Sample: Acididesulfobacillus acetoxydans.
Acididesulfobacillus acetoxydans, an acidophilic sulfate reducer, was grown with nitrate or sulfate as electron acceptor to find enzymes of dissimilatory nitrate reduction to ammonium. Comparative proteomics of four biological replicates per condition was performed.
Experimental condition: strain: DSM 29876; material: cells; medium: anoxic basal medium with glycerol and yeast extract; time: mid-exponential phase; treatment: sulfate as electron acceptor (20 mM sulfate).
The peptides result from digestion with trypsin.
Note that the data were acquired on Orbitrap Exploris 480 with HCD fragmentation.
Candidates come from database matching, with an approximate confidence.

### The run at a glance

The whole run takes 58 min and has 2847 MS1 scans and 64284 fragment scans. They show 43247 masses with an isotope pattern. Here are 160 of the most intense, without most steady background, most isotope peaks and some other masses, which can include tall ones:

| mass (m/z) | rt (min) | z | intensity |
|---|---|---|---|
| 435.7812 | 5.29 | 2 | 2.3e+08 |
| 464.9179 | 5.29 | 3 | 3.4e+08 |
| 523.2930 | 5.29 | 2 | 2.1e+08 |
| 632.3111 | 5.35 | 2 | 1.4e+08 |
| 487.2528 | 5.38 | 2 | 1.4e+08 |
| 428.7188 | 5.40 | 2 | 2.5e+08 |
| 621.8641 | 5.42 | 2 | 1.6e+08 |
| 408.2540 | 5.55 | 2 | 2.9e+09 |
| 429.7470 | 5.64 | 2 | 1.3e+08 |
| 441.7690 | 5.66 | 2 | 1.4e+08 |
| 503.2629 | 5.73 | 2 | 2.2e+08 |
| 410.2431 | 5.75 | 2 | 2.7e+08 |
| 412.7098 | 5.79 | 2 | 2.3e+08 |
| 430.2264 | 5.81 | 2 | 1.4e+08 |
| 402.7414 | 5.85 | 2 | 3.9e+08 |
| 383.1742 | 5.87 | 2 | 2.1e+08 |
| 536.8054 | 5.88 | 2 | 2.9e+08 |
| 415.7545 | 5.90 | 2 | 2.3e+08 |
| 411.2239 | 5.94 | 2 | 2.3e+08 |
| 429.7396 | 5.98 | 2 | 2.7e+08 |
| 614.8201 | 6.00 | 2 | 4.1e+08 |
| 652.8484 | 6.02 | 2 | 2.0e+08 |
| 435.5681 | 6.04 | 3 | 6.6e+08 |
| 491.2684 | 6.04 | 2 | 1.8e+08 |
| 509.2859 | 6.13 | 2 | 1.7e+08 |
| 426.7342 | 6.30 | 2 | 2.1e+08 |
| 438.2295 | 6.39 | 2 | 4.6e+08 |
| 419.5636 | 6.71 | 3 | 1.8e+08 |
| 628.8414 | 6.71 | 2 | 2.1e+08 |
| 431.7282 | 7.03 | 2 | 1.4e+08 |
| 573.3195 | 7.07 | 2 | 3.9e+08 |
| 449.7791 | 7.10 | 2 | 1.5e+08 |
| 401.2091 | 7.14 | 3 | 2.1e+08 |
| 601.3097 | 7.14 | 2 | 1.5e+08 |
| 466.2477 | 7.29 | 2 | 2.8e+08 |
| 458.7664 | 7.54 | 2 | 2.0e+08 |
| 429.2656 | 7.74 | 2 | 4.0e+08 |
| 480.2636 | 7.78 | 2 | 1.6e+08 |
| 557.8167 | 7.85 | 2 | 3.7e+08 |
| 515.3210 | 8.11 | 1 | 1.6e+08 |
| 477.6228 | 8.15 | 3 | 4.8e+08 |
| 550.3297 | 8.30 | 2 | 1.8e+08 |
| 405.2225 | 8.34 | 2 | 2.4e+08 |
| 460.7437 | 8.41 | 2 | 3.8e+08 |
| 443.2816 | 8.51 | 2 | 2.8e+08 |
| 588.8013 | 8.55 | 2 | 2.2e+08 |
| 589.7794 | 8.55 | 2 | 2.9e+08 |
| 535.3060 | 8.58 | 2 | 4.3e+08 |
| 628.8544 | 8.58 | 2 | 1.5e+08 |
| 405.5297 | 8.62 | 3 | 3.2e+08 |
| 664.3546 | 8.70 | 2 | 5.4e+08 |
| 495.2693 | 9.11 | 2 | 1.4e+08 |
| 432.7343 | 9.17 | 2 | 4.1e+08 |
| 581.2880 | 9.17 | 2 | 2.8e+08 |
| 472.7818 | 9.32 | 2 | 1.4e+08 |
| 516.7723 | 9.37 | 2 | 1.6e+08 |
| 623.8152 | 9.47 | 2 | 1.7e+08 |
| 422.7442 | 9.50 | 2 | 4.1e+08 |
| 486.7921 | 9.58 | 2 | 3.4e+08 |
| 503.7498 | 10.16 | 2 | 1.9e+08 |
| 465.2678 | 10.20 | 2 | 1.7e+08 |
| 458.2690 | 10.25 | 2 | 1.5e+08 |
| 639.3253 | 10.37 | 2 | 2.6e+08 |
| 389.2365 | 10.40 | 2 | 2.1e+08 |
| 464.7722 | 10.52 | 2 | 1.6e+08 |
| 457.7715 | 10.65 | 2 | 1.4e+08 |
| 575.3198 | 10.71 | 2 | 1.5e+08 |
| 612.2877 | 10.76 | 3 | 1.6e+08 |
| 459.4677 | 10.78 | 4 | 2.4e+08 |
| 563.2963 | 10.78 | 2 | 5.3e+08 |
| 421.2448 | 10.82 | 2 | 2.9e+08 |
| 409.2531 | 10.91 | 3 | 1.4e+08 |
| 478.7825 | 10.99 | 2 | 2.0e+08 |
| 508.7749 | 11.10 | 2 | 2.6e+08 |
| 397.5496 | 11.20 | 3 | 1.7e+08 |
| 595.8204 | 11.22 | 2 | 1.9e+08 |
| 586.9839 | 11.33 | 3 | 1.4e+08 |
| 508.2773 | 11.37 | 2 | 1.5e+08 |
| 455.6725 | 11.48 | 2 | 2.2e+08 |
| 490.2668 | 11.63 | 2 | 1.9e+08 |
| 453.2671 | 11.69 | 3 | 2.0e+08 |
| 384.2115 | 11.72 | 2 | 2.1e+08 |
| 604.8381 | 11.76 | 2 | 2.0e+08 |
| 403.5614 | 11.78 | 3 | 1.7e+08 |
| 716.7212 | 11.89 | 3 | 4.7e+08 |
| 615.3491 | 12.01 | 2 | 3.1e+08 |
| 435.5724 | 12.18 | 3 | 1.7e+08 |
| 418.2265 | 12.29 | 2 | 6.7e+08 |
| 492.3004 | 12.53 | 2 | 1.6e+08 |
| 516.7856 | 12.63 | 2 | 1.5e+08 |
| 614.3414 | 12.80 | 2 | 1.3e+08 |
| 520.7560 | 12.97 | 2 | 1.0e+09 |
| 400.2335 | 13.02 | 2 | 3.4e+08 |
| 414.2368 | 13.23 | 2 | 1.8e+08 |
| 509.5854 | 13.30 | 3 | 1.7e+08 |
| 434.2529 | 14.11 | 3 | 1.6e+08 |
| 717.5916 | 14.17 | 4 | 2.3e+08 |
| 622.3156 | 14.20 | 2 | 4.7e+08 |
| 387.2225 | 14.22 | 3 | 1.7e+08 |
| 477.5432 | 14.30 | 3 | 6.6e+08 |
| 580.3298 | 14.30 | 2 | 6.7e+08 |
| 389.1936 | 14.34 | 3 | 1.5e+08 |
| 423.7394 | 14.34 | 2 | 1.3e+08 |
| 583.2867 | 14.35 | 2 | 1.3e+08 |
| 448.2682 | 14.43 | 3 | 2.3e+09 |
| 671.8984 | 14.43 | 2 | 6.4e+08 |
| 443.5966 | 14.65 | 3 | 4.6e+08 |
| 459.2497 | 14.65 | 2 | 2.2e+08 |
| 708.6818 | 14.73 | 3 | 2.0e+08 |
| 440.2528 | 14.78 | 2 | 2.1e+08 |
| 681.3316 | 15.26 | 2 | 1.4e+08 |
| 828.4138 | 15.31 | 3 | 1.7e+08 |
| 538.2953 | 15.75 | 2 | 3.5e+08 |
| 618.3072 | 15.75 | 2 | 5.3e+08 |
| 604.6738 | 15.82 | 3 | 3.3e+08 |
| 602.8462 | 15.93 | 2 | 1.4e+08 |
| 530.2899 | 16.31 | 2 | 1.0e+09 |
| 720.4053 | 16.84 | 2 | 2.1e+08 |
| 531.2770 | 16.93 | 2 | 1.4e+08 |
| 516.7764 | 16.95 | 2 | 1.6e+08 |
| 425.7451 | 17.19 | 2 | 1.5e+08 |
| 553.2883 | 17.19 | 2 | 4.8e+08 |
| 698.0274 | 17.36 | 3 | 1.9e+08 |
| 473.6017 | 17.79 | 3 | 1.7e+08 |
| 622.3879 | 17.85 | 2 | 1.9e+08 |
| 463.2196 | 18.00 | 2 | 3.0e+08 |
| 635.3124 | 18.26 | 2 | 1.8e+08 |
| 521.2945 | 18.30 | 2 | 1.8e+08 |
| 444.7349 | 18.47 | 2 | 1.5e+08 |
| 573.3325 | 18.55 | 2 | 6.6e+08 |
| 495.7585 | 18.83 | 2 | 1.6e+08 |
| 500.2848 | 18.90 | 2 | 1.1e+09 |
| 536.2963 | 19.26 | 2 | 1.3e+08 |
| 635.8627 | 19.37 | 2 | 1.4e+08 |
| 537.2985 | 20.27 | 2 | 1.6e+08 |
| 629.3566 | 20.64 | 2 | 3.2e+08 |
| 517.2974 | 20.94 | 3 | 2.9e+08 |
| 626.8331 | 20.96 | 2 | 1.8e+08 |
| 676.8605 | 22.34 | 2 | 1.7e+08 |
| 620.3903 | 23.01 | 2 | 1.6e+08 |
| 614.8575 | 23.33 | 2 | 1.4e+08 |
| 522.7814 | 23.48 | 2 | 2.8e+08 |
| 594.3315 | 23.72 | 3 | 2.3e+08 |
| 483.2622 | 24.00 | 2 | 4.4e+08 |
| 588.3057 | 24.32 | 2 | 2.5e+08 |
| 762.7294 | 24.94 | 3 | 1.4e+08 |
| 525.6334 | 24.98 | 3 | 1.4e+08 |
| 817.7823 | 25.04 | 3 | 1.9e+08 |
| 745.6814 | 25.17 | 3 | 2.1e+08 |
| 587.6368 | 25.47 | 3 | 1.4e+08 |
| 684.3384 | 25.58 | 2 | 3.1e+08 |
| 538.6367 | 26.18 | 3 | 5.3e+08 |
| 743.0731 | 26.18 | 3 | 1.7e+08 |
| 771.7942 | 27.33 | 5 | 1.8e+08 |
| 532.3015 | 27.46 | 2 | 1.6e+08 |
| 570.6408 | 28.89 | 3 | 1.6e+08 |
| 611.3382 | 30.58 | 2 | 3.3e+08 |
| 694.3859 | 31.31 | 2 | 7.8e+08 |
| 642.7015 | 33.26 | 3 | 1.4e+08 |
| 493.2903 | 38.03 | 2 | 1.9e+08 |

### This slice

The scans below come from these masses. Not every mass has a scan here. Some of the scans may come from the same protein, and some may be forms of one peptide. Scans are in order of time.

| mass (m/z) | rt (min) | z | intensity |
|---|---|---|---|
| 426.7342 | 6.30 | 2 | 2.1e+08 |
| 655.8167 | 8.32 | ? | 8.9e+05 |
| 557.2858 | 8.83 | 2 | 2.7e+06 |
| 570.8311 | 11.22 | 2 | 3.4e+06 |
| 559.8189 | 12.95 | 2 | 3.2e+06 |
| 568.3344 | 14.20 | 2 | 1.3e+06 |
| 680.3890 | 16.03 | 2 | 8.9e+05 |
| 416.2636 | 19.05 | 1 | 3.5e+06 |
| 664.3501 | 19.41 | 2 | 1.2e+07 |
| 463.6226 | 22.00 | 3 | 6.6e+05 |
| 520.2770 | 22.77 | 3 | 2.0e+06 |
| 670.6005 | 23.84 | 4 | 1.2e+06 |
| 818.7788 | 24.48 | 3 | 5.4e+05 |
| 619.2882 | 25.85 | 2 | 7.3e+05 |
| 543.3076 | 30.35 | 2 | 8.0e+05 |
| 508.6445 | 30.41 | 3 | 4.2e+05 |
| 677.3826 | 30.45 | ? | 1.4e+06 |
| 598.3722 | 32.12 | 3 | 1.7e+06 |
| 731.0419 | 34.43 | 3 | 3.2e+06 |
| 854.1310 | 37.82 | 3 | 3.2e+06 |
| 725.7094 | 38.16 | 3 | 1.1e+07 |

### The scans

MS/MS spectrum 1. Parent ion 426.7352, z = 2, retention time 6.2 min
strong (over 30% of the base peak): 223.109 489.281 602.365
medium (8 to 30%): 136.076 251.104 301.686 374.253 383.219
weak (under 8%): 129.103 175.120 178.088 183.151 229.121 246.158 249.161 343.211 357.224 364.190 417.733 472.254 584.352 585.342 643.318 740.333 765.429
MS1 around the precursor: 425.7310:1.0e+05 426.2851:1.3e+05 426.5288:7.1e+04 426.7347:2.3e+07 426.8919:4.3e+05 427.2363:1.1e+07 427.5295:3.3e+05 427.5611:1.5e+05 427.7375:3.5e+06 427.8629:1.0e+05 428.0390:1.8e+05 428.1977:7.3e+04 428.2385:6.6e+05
Candidates: {"SYIDKAR": "99%"}
Protein: Control of competence regulator ComK, YlbF/YmcA (DEACI_0144, A0A8S0W1L7)
Explained peaks:
175.120  y1
246.158  y2
374.253  y3
489.281  y4
602.365  y5
301.686  y5(2+)
765.429  y6
383.219  y6(2+)
251.104  b2
364.190  b3
357.224  y3-NH3
472.254  y4-NH3
584.352  y5-H2O
585.342  y5-NH3
223.109  a2
417.733  prec-H2O(2+)
229.121  internal ID
136.076  immonium Y

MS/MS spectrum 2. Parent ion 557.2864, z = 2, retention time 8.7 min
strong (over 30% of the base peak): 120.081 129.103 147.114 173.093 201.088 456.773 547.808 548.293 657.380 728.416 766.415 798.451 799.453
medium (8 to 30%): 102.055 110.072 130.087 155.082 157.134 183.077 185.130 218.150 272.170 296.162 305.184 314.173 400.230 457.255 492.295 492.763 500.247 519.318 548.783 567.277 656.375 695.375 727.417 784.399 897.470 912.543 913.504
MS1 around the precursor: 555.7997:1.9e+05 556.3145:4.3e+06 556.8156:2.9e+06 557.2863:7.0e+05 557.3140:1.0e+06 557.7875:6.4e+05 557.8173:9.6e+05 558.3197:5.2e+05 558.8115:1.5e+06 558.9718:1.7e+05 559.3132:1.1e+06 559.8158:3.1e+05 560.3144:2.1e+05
Candidates: {"EAFAKYQEK": "99%"}
Protein: Control of competence regulator ComK, YlbF/YmcA (DEACI_0144, A0A8S0W1L7)
Explained peaks:
147.114  y1
567.277  y4
695.375  y5
766.415  y6
492.763  y8(2+)
201.088  b2
129.103  y1-H2O
130.087  y1-NH3
183.077  b2-H2O
102.055  a1
173.093  a2
120.081  immonium F
Probable co-eluting peptide: EAIAAHTLSAK, 2+, precursor 556.31. Ions: y2 218.150, y3 305.184, b3 314.173, y5 519.318, y6 656.375, y7 727.417, y8 798.451

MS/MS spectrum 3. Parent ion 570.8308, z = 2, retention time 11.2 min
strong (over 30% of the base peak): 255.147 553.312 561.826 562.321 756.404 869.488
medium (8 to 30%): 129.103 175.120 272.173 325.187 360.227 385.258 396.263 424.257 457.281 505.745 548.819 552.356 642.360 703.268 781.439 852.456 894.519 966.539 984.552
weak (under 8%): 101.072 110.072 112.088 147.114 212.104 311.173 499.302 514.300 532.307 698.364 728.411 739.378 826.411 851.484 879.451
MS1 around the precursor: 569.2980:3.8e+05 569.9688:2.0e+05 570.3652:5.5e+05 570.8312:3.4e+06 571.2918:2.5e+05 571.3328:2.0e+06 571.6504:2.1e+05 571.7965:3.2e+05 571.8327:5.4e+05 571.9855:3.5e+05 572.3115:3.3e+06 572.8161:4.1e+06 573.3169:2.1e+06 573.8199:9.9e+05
Candidates: {"QTIRQELPR": "99%"}
Protein: Acetyl-coenzyme A carboxylase carboxyl transferase subunit beta (accD, A0A8S0X670)
Explained peaks:
175.120  y1
272.173  y2
385.258  y3
514.300  y4
642.360  y5
499.302  b4
756.404  b6
869.488  b7
966.539  b8
255.147  y2-NH3
781.439  y6-NH3
894.519  y7-NH3
212.104  b2-H2O
325.187  b3-H2O
739.378  b6-NH3
851.484  b7-H2O
852.456  b7-NH3
101.072  a1
728.411  a6
561.826  prec-H2O(2+)
562.321  prec-NH3(2+)
112.088  immonium R-NH3

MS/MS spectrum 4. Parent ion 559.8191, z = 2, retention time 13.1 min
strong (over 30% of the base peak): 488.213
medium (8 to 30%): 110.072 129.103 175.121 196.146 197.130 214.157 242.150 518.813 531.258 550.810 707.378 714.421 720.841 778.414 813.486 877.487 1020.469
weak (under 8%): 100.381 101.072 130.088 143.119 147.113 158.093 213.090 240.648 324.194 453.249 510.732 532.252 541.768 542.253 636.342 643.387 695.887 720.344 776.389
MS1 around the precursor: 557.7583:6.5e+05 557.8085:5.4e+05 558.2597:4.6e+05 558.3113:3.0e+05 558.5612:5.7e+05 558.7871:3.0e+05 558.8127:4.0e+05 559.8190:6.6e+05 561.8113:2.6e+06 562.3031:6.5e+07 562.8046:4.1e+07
Candidates: {"QLVAAQM[Oxidation]ITK": "99%"}
Protein: Control of competence regulator ComK, YlbF/YmcA (DEACI_0144, A0A8S0W1L7)
Explained peaks:
147.113  y1
636.342  y5
707.378  y6
778.414  y7
877.487  y8
242.150  b2
129.103  y1-H2O
130.088  y1-NH3
714.421  y7-CH4SO
813.486  y8-CH4SO
324.194  b3-NH3
101.072  a1
214.157  a2
550.810  prec-H2O(2+)

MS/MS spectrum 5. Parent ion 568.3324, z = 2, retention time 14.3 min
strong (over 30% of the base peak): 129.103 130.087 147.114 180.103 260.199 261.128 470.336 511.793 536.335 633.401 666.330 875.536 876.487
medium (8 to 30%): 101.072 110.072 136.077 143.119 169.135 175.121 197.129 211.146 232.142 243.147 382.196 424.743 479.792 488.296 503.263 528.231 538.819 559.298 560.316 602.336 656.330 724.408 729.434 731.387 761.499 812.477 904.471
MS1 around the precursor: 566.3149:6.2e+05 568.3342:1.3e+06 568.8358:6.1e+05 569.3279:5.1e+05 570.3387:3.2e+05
Candidates: {"LM[Oxidation]NKYPLIK": "99%"}
Protein: Control of competence regulator ComK, YlbF/YmcA (DEACI_0144, A0A8S0W1L7)
Explained peaks:
147.114  y1
260.199  y2
470.336  y4
633.401  y5
761.499  y6
875.536  y7
511.793  y8(2+)
261.128  b2
503.263  b4
666.330  b5
382.196  b6(2+)
129.103  y1-H2O
130.087  y1-NH3
479.792  y8-CH4SO(2+)
197.129  b2-CH4SO
602.336  b5-CH4SO
536.335  prec-CH4SO(2+)
211.146  internal PL
243.147  internal NK
136.077  immonium Y

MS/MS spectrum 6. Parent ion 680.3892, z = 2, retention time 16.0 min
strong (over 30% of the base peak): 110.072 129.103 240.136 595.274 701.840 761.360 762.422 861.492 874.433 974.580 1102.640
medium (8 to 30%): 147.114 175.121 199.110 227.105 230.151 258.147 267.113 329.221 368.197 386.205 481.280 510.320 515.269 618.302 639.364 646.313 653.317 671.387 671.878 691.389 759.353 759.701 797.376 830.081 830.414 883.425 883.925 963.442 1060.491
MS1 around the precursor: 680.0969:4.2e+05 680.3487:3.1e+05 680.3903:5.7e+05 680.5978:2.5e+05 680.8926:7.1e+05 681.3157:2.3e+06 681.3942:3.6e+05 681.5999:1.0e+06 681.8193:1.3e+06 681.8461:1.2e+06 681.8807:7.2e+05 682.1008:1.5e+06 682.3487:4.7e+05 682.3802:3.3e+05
Candidates: {"EKQLVAAQMITK": "99%"}
Protein: Control of competence regulator ComK, YlbF/YmcA (DEACI_0144, A0A8S0W1L7)
Explained peaks:
147.114  y1
691.389  y6
762.422  y7
861.492  y8
974.580  y9
1102.640  y10
258.147  b2
386.205  b3
129.103  y1-H2O
240.136  b2-H2O
368.197  b3-H2O
481.280  b4-H2O
230.151  a2
671.387  prec-H2O(2+)
671.878  prec-NH3(2+)

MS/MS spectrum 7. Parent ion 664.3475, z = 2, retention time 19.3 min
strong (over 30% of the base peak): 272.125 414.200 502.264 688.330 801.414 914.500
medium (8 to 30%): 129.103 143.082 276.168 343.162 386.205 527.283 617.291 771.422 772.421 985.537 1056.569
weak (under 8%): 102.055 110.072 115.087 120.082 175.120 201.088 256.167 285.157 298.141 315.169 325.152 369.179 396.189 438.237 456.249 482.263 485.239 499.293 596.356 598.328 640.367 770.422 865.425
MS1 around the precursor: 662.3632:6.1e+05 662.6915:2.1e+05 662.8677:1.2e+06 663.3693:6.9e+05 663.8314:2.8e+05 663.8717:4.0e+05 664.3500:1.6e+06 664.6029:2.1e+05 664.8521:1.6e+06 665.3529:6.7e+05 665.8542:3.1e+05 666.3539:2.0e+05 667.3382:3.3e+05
Candidates: {"AAEAAILADPETR": "99%"}
Protein: Control of competence regulator ComK, YlbF/YmcA (DEACI_0144, A0A8S0W1L7)
Explained peaks:
175.120  y1
276.168  y2
502.264  y4
617.291  y5
688.330  y6
801.414  y7
914.500  y8
985.537  y9
1056.569  y10
143.082  b2
272.125  b3
343.162  b4
414.200  b5
527.283  b6
640.367  b7
485.239  y4-NH3
325.152  b4-H2O
396.189  b5-H2O
115.087  a2
315.169  a4
386.205  a5
499.293  a6
201.088  internal AE
256.167  internal AAI
102.055  immonium E

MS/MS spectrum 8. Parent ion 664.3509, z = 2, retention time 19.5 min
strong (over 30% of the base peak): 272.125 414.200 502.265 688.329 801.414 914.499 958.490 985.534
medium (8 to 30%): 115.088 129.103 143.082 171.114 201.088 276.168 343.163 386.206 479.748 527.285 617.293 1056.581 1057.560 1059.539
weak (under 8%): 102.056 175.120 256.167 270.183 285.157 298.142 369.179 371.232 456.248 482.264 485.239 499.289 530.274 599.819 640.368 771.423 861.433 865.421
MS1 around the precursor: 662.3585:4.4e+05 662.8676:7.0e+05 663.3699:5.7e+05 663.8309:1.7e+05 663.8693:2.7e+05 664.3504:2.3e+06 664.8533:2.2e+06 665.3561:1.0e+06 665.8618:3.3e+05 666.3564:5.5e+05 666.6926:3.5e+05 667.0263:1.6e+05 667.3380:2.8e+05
Same precursor as scan 7 and at about the same time. Shared peaks include scan 7's y2, y4, y5, y6, y7, y8, y9 and y10.
Candidates: {"AAEAAILADPETR": "99%"}
Protein: Control of competence regulator ComK, YlbF/YmcA (DEACI_0144, A0A8S0W1L7)
Explained peaks:
175.120  y1
276.168  y2
502.265  y4
617.293  y5
688.329  y6
801.414  y7
914.499  y8
985.534  y9
1056.581  y10
143.082  b2
272.125  b3
343.163  b4
414.200  b5
527.285  b6
640.368  b7
485.239  y4-NH3
115.088  a2
386.206  a5
499.289  a6
201.088  internal AE
256.167  internal AAI
102.056  immonium E
Probable co-eluting peptide: VAVTPEESVEIR, 2+, precursor 664.86. Ions: b2 171.114, b3 270.183, b4 371.232, y7 861.433, y8 958.490, y9 1059.539

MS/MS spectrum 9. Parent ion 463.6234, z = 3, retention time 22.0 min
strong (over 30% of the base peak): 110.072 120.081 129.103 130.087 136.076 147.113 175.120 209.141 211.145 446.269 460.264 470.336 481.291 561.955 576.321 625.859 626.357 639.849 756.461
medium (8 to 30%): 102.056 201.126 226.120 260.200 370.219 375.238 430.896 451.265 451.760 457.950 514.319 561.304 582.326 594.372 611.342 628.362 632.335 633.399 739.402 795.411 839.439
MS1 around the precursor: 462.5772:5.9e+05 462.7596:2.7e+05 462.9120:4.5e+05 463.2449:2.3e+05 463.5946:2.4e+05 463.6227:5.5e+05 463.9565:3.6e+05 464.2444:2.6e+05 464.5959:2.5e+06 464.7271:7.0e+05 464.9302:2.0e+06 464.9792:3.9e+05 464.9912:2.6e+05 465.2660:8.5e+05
Relative to scan 5, this peptide measures about 253.20 Da heavier. Shared peaks include scan 5's y1, y2, y4 and y5. Shifted by that mass: that scan's b2 to 514.319 (b4 here), b4 to 756.461 (b6 here).
Candidates: {"IRLMNKYPLIK": "99%"}
Protein: Control of competence regulator ComK, YlbF/YmcA (DEACI_0144, A0A8S0W1L7)
Explained peaks:
147.113  y1
260.200  y2
470.336  y4
633.399  y5
514.319  b4
628.362  b5
756.461  b6
460.264  b7(2+)
129.103  y1-H2O
130.087  y1-NH3
370.219  b6-NH3(2+)
457.950  prec-NH3(3+)
136.076  immonium Y

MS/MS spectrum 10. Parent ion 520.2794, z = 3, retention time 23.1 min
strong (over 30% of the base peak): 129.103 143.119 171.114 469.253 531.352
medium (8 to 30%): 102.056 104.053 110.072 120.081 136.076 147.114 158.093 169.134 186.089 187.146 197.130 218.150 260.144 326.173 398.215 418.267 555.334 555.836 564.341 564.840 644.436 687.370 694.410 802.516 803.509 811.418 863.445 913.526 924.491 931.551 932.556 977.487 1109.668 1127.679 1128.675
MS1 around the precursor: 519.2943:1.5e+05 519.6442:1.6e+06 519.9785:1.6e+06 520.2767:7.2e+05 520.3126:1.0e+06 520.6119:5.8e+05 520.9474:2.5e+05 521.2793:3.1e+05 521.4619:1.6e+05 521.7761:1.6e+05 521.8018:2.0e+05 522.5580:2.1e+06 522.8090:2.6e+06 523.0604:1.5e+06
Candidates: {"NAAQHLLDNIAGGHK": "99%"}
Protein: Control of competence regulator ComK, YlbF/YmcA (DEACI_0144, A0A8S0W1L7)
Explained peaks:
147.114  y1
398.215  y4
469.253  y5
811.418  y8
924.491  y9
687.370  y13(2+)
186.089  b2
863.445  b8
977.487  b9
129.103  y1-H2O
158.093  a2
110.072  immonium H
Probable co-eluting peptide: AVMKPVEGTILTVAK, 3+, precursor 519.64. Ions: b2 171.114, y2 218.150, y4 418.267, y5 531.352, y6 644.436, y9 931.551, y11 1127.679

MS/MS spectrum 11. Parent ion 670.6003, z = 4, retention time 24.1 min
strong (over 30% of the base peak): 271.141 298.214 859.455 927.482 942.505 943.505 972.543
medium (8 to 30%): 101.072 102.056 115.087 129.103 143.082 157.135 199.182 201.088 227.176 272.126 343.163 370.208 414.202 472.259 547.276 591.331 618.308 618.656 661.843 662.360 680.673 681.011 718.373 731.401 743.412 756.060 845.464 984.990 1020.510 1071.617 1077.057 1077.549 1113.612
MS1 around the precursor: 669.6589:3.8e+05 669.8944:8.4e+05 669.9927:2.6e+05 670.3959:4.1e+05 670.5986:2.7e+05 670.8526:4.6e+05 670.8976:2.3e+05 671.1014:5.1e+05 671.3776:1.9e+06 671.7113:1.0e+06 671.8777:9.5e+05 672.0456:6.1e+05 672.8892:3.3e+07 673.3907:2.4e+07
Relative to scan 8, the neutral mass is about 1351.68 Da heavier. The peaks in common include that scan's b2, b3, b4 and b5.
Candidates: {"AAEAAILADPETREAFAKYQEKEK": "90%"}
Protein: Control of competence regulator ComK, YlbF/YmcA (DEACI_0144, A0A8S0W1L7)
Explained peaks:
927.482  y15(2+)
618.656  y15(3+)
984.990  y16(2+)
1020.510  y17(2+)
680.673  y17(3+)
1077.057  y18(2+)
718.373  y18(3+)
756.060  y19(3+)
143.082  b2
272.126  b3
343.163  b4
414.202  b5
129.103  y1-H2O
115.087  a2
298.214  internal AIL
101.072  immonium Q
102.056  immonium E
681.011  y17(3+) M+1

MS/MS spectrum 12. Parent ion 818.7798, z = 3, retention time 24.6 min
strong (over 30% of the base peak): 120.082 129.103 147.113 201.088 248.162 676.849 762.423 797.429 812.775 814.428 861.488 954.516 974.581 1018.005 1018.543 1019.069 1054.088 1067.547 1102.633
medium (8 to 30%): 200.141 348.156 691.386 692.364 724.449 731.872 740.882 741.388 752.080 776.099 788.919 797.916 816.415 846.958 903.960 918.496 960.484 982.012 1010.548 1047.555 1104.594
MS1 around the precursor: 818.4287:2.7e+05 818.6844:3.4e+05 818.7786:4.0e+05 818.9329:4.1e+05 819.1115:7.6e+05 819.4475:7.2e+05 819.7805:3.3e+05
Against scan 6, the neutral mass is about 1094.55 Da heavier. The peaks in common include scan 6's y1, y6, y7, y8, y9 and y10.
Candidates: {"EAFAKYQEKEKQLVAAQMITK": "99%"}
Protein: Control of competence regulator ComK, YlbF/YmcA (DEACI_0144, A0A8S0W1L7)
Explained peaks:
147.113  y1
248.162  y2
691.386  y6
762.423  y7
861.488  y8
974.581  y9
1102.633  y10
954.516  y16(2+)
1054.088  y18(2+)
752.080  y19(3+)
201.088  b2
348.156  b3
676.849  b11(2+)
740.882  b12(2+)
797.429  b13(2+)
846.958  b14(2+)
982.012  b17(2+)
1047.555  b18(2+)
129.103  y1-H2O
731.872  b12-H2O(2+)
788.919  b13-NH3(2+)
812.775  prec-H2O(3+)
200.141  internal AK
120.082  immonium F
741.388  b12(2+) M+1

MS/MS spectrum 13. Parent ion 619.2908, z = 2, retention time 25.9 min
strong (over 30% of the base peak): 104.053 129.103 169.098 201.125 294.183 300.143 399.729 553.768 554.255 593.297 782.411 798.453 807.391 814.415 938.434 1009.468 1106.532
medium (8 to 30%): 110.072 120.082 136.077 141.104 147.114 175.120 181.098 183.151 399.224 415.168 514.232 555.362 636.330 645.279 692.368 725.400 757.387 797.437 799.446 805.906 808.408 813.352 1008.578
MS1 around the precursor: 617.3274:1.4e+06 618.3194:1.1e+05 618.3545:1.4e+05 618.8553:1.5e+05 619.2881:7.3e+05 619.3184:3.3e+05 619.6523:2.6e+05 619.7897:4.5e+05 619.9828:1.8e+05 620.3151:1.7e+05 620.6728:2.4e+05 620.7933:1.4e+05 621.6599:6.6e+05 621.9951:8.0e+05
Candidates: {"MPAMDVPSDFK": "99%"}
Protein: Control of competence regulator ComK, YlbF/YmcA (DEACI_0144, A0A8S0W1L7)
Explained peaks:
147.114  y1
294.183  y2
593.297  y5
692.368  y6
807.391  y7
938.434  y8
1009.468  y9
1106.532  y10
553.768  y10(2+)
300.143  b3
645.279  b6
129.103  y1-H2O
141.104  internal PA-CO
169.098  internal PA
415.168  internal PAMD
514.232  internal PAMDV
104.053  immonium M
120.082  immonium F

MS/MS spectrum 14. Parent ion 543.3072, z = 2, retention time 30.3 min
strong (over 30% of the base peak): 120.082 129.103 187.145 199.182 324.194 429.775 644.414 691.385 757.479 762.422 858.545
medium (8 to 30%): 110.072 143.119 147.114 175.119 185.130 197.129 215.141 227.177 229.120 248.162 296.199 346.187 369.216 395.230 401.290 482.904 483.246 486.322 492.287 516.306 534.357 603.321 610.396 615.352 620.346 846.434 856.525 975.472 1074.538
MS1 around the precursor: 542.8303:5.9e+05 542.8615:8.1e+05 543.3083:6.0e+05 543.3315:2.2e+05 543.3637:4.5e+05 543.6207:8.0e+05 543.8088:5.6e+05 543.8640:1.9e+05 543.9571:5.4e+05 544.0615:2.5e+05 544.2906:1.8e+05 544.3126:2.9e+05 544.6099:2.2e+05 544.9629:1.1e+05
Against scan 6, the neutral mass is about 274.16 Da lighter. Shared peaks include that scan's y1, y6 and y7.
Candidates: {"[Gln->pyro-Glu]-QLVAAQMITK": "99%"}
Protein: Control of competence regulator ComK, YlbF/YmcA (DEACI_0144, A0A8S0W1L7)
Explained peaks:
147.114  y1
248.162  y2
492.287  y4
620.346  y5
691.385  y6
762.422  y7
324.194  b3
395.230  b4
129.103  y1-H2O
603.321  y5-NH3
197.129  a2
296.199  a3
Probable co-eluting peptide: IAAEGLVESYIHGGGR, 3+, precursor 543.62. Ions: y1 175.119, b2 185.130, y4 346.187, y5 483.246, y9 975.472, y10 1074.538

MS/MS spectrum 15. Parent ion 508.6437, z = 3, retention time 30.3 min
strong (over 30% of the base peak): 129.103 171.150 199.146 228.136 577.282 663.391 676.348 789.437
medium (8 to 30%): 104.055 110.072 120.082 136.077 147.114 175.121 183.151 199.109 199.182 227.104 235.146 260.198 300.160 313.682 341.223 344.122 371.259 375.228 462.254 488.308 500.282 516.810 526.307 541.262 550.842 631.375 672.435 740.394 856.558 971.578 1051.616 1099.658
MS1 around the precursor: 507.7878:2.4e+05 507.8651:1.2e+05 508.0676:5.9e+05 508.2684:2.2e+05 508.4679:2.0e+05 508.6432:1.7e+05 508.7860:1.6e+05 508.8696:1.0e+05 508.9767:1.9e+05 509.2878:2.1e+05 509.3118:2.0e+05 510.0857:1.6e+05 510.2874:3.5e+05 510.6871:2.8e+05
Candidates: {"VVPEKDALALIDLK": "99%"}
Protein: Control of competence regulator ComK, YlbF/YmcA (DEACI_0144, A0A8S0W1L7)
Explained peaks:
147.114  y1
260.198  y2
375.228  y3
488.308  y4
672.435  y6
856.558  y8
971.578  y9
663.391  y12(2+)
199.146  b2
129.103  y1-H2O
171.150  a2
300.160  internal DAL
541.262  internal PEKDA
Probable co-eluting peptide: GGLLVDVGMR, 2+, precursor 508.78. Ions: y1 175.121, b3 228.136, b4 341.223, y4 462.254, y5 577.282, y6 676.348, y7 789.437

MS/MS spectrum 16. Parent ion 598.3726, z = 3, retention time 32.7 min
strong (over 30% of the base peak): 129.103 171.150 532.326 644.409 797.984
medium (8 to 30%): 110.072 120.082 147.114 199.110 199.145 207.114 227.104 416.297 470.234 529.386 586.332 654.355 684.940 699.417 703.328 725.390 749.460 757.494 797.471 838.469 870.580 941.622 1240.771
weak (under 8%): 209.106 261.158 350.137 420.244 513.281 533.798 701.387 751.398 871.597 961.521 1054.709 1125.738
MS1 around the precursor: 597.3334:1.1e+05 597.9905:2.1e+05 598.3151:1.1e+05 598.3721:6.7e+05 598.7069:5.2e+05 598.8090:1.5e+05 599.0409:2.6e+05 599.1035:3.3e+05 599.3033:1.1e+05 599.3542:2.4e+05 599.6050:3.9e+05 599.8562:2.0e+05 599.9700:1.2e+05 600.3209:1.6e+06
Compared with scan 15, the neutral mass is about 269.19 Da heavier. The peaks in common include that scan's b2. Moved by the same mass: scan 15's y1 to 416.297 (y3 here), y2 to 529.386 (y4 here), y3 to 644.409 (y5 here), y4 to 757.494 (y6 here), y6 to 941.622 (y8 here).
Candidates: {"VVPEKDALALIDLKIR": "99%"}
Protein: Control of competence regulator ComK, YlbF/YmcA (DEACI_0144, A0A8S0W1L7)
Explained peaks:
416.297  y3
529.386  y4
644.409  y5
757.494  y6
870.580  y7
941.622  y8
1054.709  y9
1125.738  y10
1240.771  y11
684.940  y12(2+)
749.460  y13(2+)
797.984  y14(2+)
532.326  y14(3+)
199.145  b2
171.150  a2
199.110  internal PE-CO
227.104  internal PE

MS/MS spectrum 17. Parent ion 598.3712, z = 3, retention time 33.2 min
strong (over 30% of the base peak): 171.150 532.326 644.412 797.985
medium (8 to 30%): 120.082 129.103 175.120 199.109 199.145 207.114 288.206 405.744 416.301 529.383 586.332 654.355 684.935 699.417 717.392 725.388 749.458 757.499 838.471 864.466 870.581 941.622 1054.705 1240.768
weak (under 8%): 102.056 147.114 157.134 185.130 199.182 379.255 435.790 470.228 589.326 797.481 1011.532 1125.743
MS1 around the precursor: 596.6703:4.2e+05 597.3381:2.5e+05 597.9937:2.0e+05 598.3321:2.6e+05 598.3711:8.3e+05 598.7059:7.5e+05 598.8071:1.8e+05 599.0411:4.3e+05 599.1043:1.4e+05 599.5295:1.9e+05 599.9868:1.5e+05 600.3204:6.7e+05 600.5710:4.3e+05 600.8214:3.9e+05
Same precursor as scan 16. The peaks in common include scan 16's y8, y9, y10, y11, y12(2+), y13(2+), y14(2+) and y14(3+).
Candidates: {"VVPEKDALALIDLKIR": "99%"}
Protein: Control of competence regulator ComK, YlbF/YmcA (DEACI_0144, A0A8S0W1L7)
Explained peaks:
175.120  y1
288.206  y2
416.301  y3
529.383  y4
644.412  y5
757.499  y6
379.255  y6(2+)
870.581  y7
435.790  y7(2+)
941.622  y8
1054.705  y9
1125.743  y10
1240.768  y11
684.935  y12(2+)
749.458  y13(2+)
797.985  y14(2+)
532.326  y14(3+)
199.145  b2
171.150  a2
157.134  internal AL-CO
185.130  internal AL
470.228  internal PEKD
102.056  immonium E

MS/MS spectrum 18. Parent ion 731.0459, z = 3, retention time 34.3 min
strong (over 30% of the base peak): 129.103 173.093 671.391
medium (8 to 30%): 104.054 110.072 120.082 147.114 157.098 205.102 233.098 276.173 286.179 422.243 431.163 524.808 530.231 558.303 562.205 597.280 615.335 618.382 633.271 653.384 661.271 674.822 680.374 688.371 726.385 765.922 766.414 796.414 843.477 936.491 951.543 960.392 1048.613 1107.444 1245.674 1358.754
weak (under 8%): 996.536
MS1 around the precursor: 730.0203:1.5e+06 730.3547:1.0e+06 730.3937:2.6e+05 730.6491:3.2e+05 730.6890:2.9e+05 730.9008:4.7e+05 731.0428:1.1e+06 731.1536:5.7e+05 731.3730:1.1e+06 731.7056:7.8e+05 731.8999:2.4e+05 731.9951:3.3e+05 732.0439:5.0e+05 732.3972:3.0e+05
Candidates: {"M[Oxidation]PAMDVPSDFKLPQGFKLPG": "60%", "MPAM[Oxidation]DVPSDFKLPQGFKLPG": "25%"}
Protein: Control of competence regulator ComK, YlbF/YmcA (DEACI_0144, A0A8S0W1L7)
Explained peaks (best match):
173.093  y2
286.179  y3
843.477  y8
422.243  y8(2+)
765.922  y14(2+)
562.205  b5
661.271  b6
960.392  b9
1107.444  b10
674.822  b12(2+)
558.303  internal PQGFK
671.391  internal PQGFKL
688.371  internal PSDFKL
104.054  immonium M
120.082  immonium F

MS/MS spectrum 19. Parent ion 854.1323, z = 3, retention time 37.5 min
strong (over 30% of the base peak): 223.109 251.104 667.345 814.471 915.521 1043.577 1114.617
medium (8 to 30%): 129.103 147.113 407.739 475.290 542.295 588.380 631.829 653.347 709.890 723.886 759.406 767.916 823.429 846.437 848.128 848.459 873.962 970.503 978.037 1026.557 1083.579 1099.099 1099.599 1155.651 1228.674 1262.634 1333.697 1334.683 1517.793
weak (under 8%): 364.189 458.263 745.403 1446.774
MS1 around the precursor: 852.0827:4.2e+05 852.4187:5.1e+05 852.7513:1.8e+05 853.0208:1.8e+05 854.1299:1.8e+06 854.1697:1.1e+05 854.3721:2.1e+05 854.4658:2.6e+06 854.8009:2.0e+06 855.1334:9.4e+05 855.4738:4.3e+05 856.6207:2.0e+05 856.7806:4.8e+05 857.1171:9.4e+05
Compared with scan 1, the neutral mass is about 1707.92 Da heavier. Recurring here: that scan's b2 and b3. Shifted by that mass, divided by the ion's charge: that scan's y5(2+) to 1155.651 (y21(2+) here).
Candidates: {"SYIDKARELGEALAQTPEIQSIK": "99%"}
Protein: Control of competence regulator ComK, YlbF/YmcA (DEACI_0144, A0A8S0W1L7)
Explained peaks:
147.113  y1
475.290  y4
588.380  y5
814.471  y7
407.739  y7(2+)
915.521  y8
458.263  y8(2+)
1043.577  y9
1114.617  y10
1099.099  y20(2+)
1155.651  y21(2+)
251.104  b2
364.189  b3
1262.634  b11
631.829  b11(2+)
1333.697  b12
667.345  b12(2+)
1446.774  b13
723.886  b13(2+)
1517.793  b14
759.406  b14(2+)
823.429  b15(2+)
873.962  b16(2+)
129.103  y1-H2O
1026.557  y9-NH3
1228.674  y22-NH3(2+)
223.109  a2
848.128  prec-H2O(3+)
848.459  prec-NH3(3+)
1099.599  y20(2+) M+1

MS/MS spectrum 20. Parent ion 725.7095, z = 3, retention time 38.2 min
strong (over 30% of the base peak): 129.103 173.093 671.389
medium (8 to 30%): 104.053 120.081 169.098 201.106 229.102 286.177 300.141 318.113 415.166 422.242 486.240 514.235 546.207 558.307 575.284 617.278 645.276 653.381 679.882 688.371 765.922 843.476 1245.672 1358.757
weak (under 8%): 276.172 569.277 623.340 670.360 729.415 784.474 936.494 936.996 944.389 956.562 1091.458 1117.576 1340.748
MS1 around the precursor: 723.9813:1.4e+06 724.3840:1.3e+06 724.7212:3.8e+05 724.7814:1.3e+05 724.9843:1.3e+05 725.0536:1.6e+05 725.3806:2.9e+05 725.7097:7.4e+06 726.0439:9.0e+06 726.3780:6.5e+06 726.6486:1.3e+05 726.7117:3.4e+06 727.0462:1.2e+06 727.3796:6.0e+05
Candidates: {"MPAMDVPSDFKLPQGFKLPG": "99%"}
Protein: Control of competence regulator ComK, YlbF/YmcA (DEACI_0144, A0A8S0W1L7)
Explained peaks:
173.093  y2
286.177  y3
843.476  y8
422.242  y8(2+)
956.562  y9
765.922  y14(2+)
229.102  b2
300.141  b3
546.207  b5
645.276  b6
944.389  b9
1091.458  b10
201.106  a2
617.278  a6
169.098  internal PA
276.172  internal FK
318.113  internal AMD
415.166  internal PAMD
514.235  internal PAMDV
558.307  internal PQGFK
575.284  internal PSDFK
671.389  internal PQGFKL
688.371  internal PSDFKL
104.053  immonium M
120.081  immonium F

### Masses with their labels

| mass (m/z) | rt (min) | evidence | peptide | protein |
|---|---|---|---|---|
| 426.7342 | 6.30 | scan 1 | SYIDKAR | Control of competence regulator ComK, YlbF/YmcA (A0A8S0W1L7) |
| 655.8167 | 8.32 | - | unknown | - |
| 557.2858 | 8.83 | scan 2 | EAFAKYQEK | Control of competence regulator ComK, YlbF/YmcA (A0A8S0W1L7) |
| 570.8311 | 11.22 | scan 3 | QTIRQELPR | accD |
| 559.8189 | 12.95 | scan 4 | QLVAAQM[Oxidation]ITK | Control of competence regulator ComK, YlbF/YmcA (A0A8S0W1L7) |
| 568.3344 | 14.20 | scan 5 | LM[Oxidation]NKYPLIK | Control of competence regulator ComK, YlbF/YmcA (A0A8S0W1L7) |
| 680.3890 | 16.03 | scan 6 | EKQLVAAQMITK | Control of competence regulator ComK, YlbF/YmcA (A0A8S0W1L7) |
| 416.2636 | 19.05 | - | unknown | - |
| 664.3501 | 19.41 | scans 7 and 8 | AAEAAILADPETR | Control of competence regulator ComK, YlbF/YmcA (A0A8S0W1L7) |
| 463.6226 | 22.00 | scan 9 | IRLMNKYPLIK | Control of competence regulator ComK, YlbF/YmcA (A0A8S0W1L7) |
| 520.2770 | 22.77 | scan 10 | NAAQHLLDNIAGGHK | Control of competence regulator ComK, YlbF/YmcA (A0A8S0W1L7) |
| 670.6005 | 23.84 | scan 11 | AAEAAILADPETREAFAKYQEKEK | Control of competence regulator ComK, YlbF/YmcA (A0A8S0W1L7) |
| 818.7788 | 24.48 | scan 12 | EAFAKYQEKEKQLVAAQMITK | Control of competence regulator ComK, YlbF/YmcA (A0A8S0W1L7) |
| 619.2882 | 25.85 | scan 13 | MPAMDVPSDFK | Control of competence regulator ComK, YlbF/YmcA (A0A8S0W1L7) |
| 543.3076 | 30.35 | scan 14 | [Gln->pyro-Glu]-QLVAAQMITK | Control of competence regulator ComK, YlbF/YmcA (A0A8S0W1L7) |
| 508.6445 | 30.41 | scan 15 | VVPEKDALALIDLK | Control of competence regulator ComK, YlbF/YmcA (A0A8S0W1L7) |
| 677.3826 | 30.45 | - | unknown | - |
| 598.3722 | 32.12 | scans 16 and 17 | VVPEKDALALIDLKIR | Control of competence regulator ComK, YlbF/YmcA (A0A8S0W1L7) |
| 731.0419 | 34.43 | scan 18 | M[Oxidation]PAMDVPSDFKLPQGFKLPG (site uncertain) | Control of competence regulator ComK, YlbF/YmcA (A0A8S0W1L7) |
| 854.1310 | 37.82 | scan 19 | SYIDKARELGEALAQTPEIQSIK | Control of competence regulator ComK, YlbF/YmcA (A0A8S0W1L7) |
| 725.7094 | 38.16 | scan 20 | MPAMDVPSDFKLPQGFKLPG | Control of competence regulator ComK, YlbF/YmcA (A0A8S0W1L7) |

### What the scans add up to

- Scans 1, 2, 4, 5, 6, 7, 8, 9, 10, 11, 12, 13, 14, 15, 16, 17, 18, 19 and 20: 15 peptides of Control of competence regulator ComK, YlbF/YmcA (DEACI_0144, A0A8S0W1L7). These scans cover residues 2-83 and 124-158 of its 158 residues.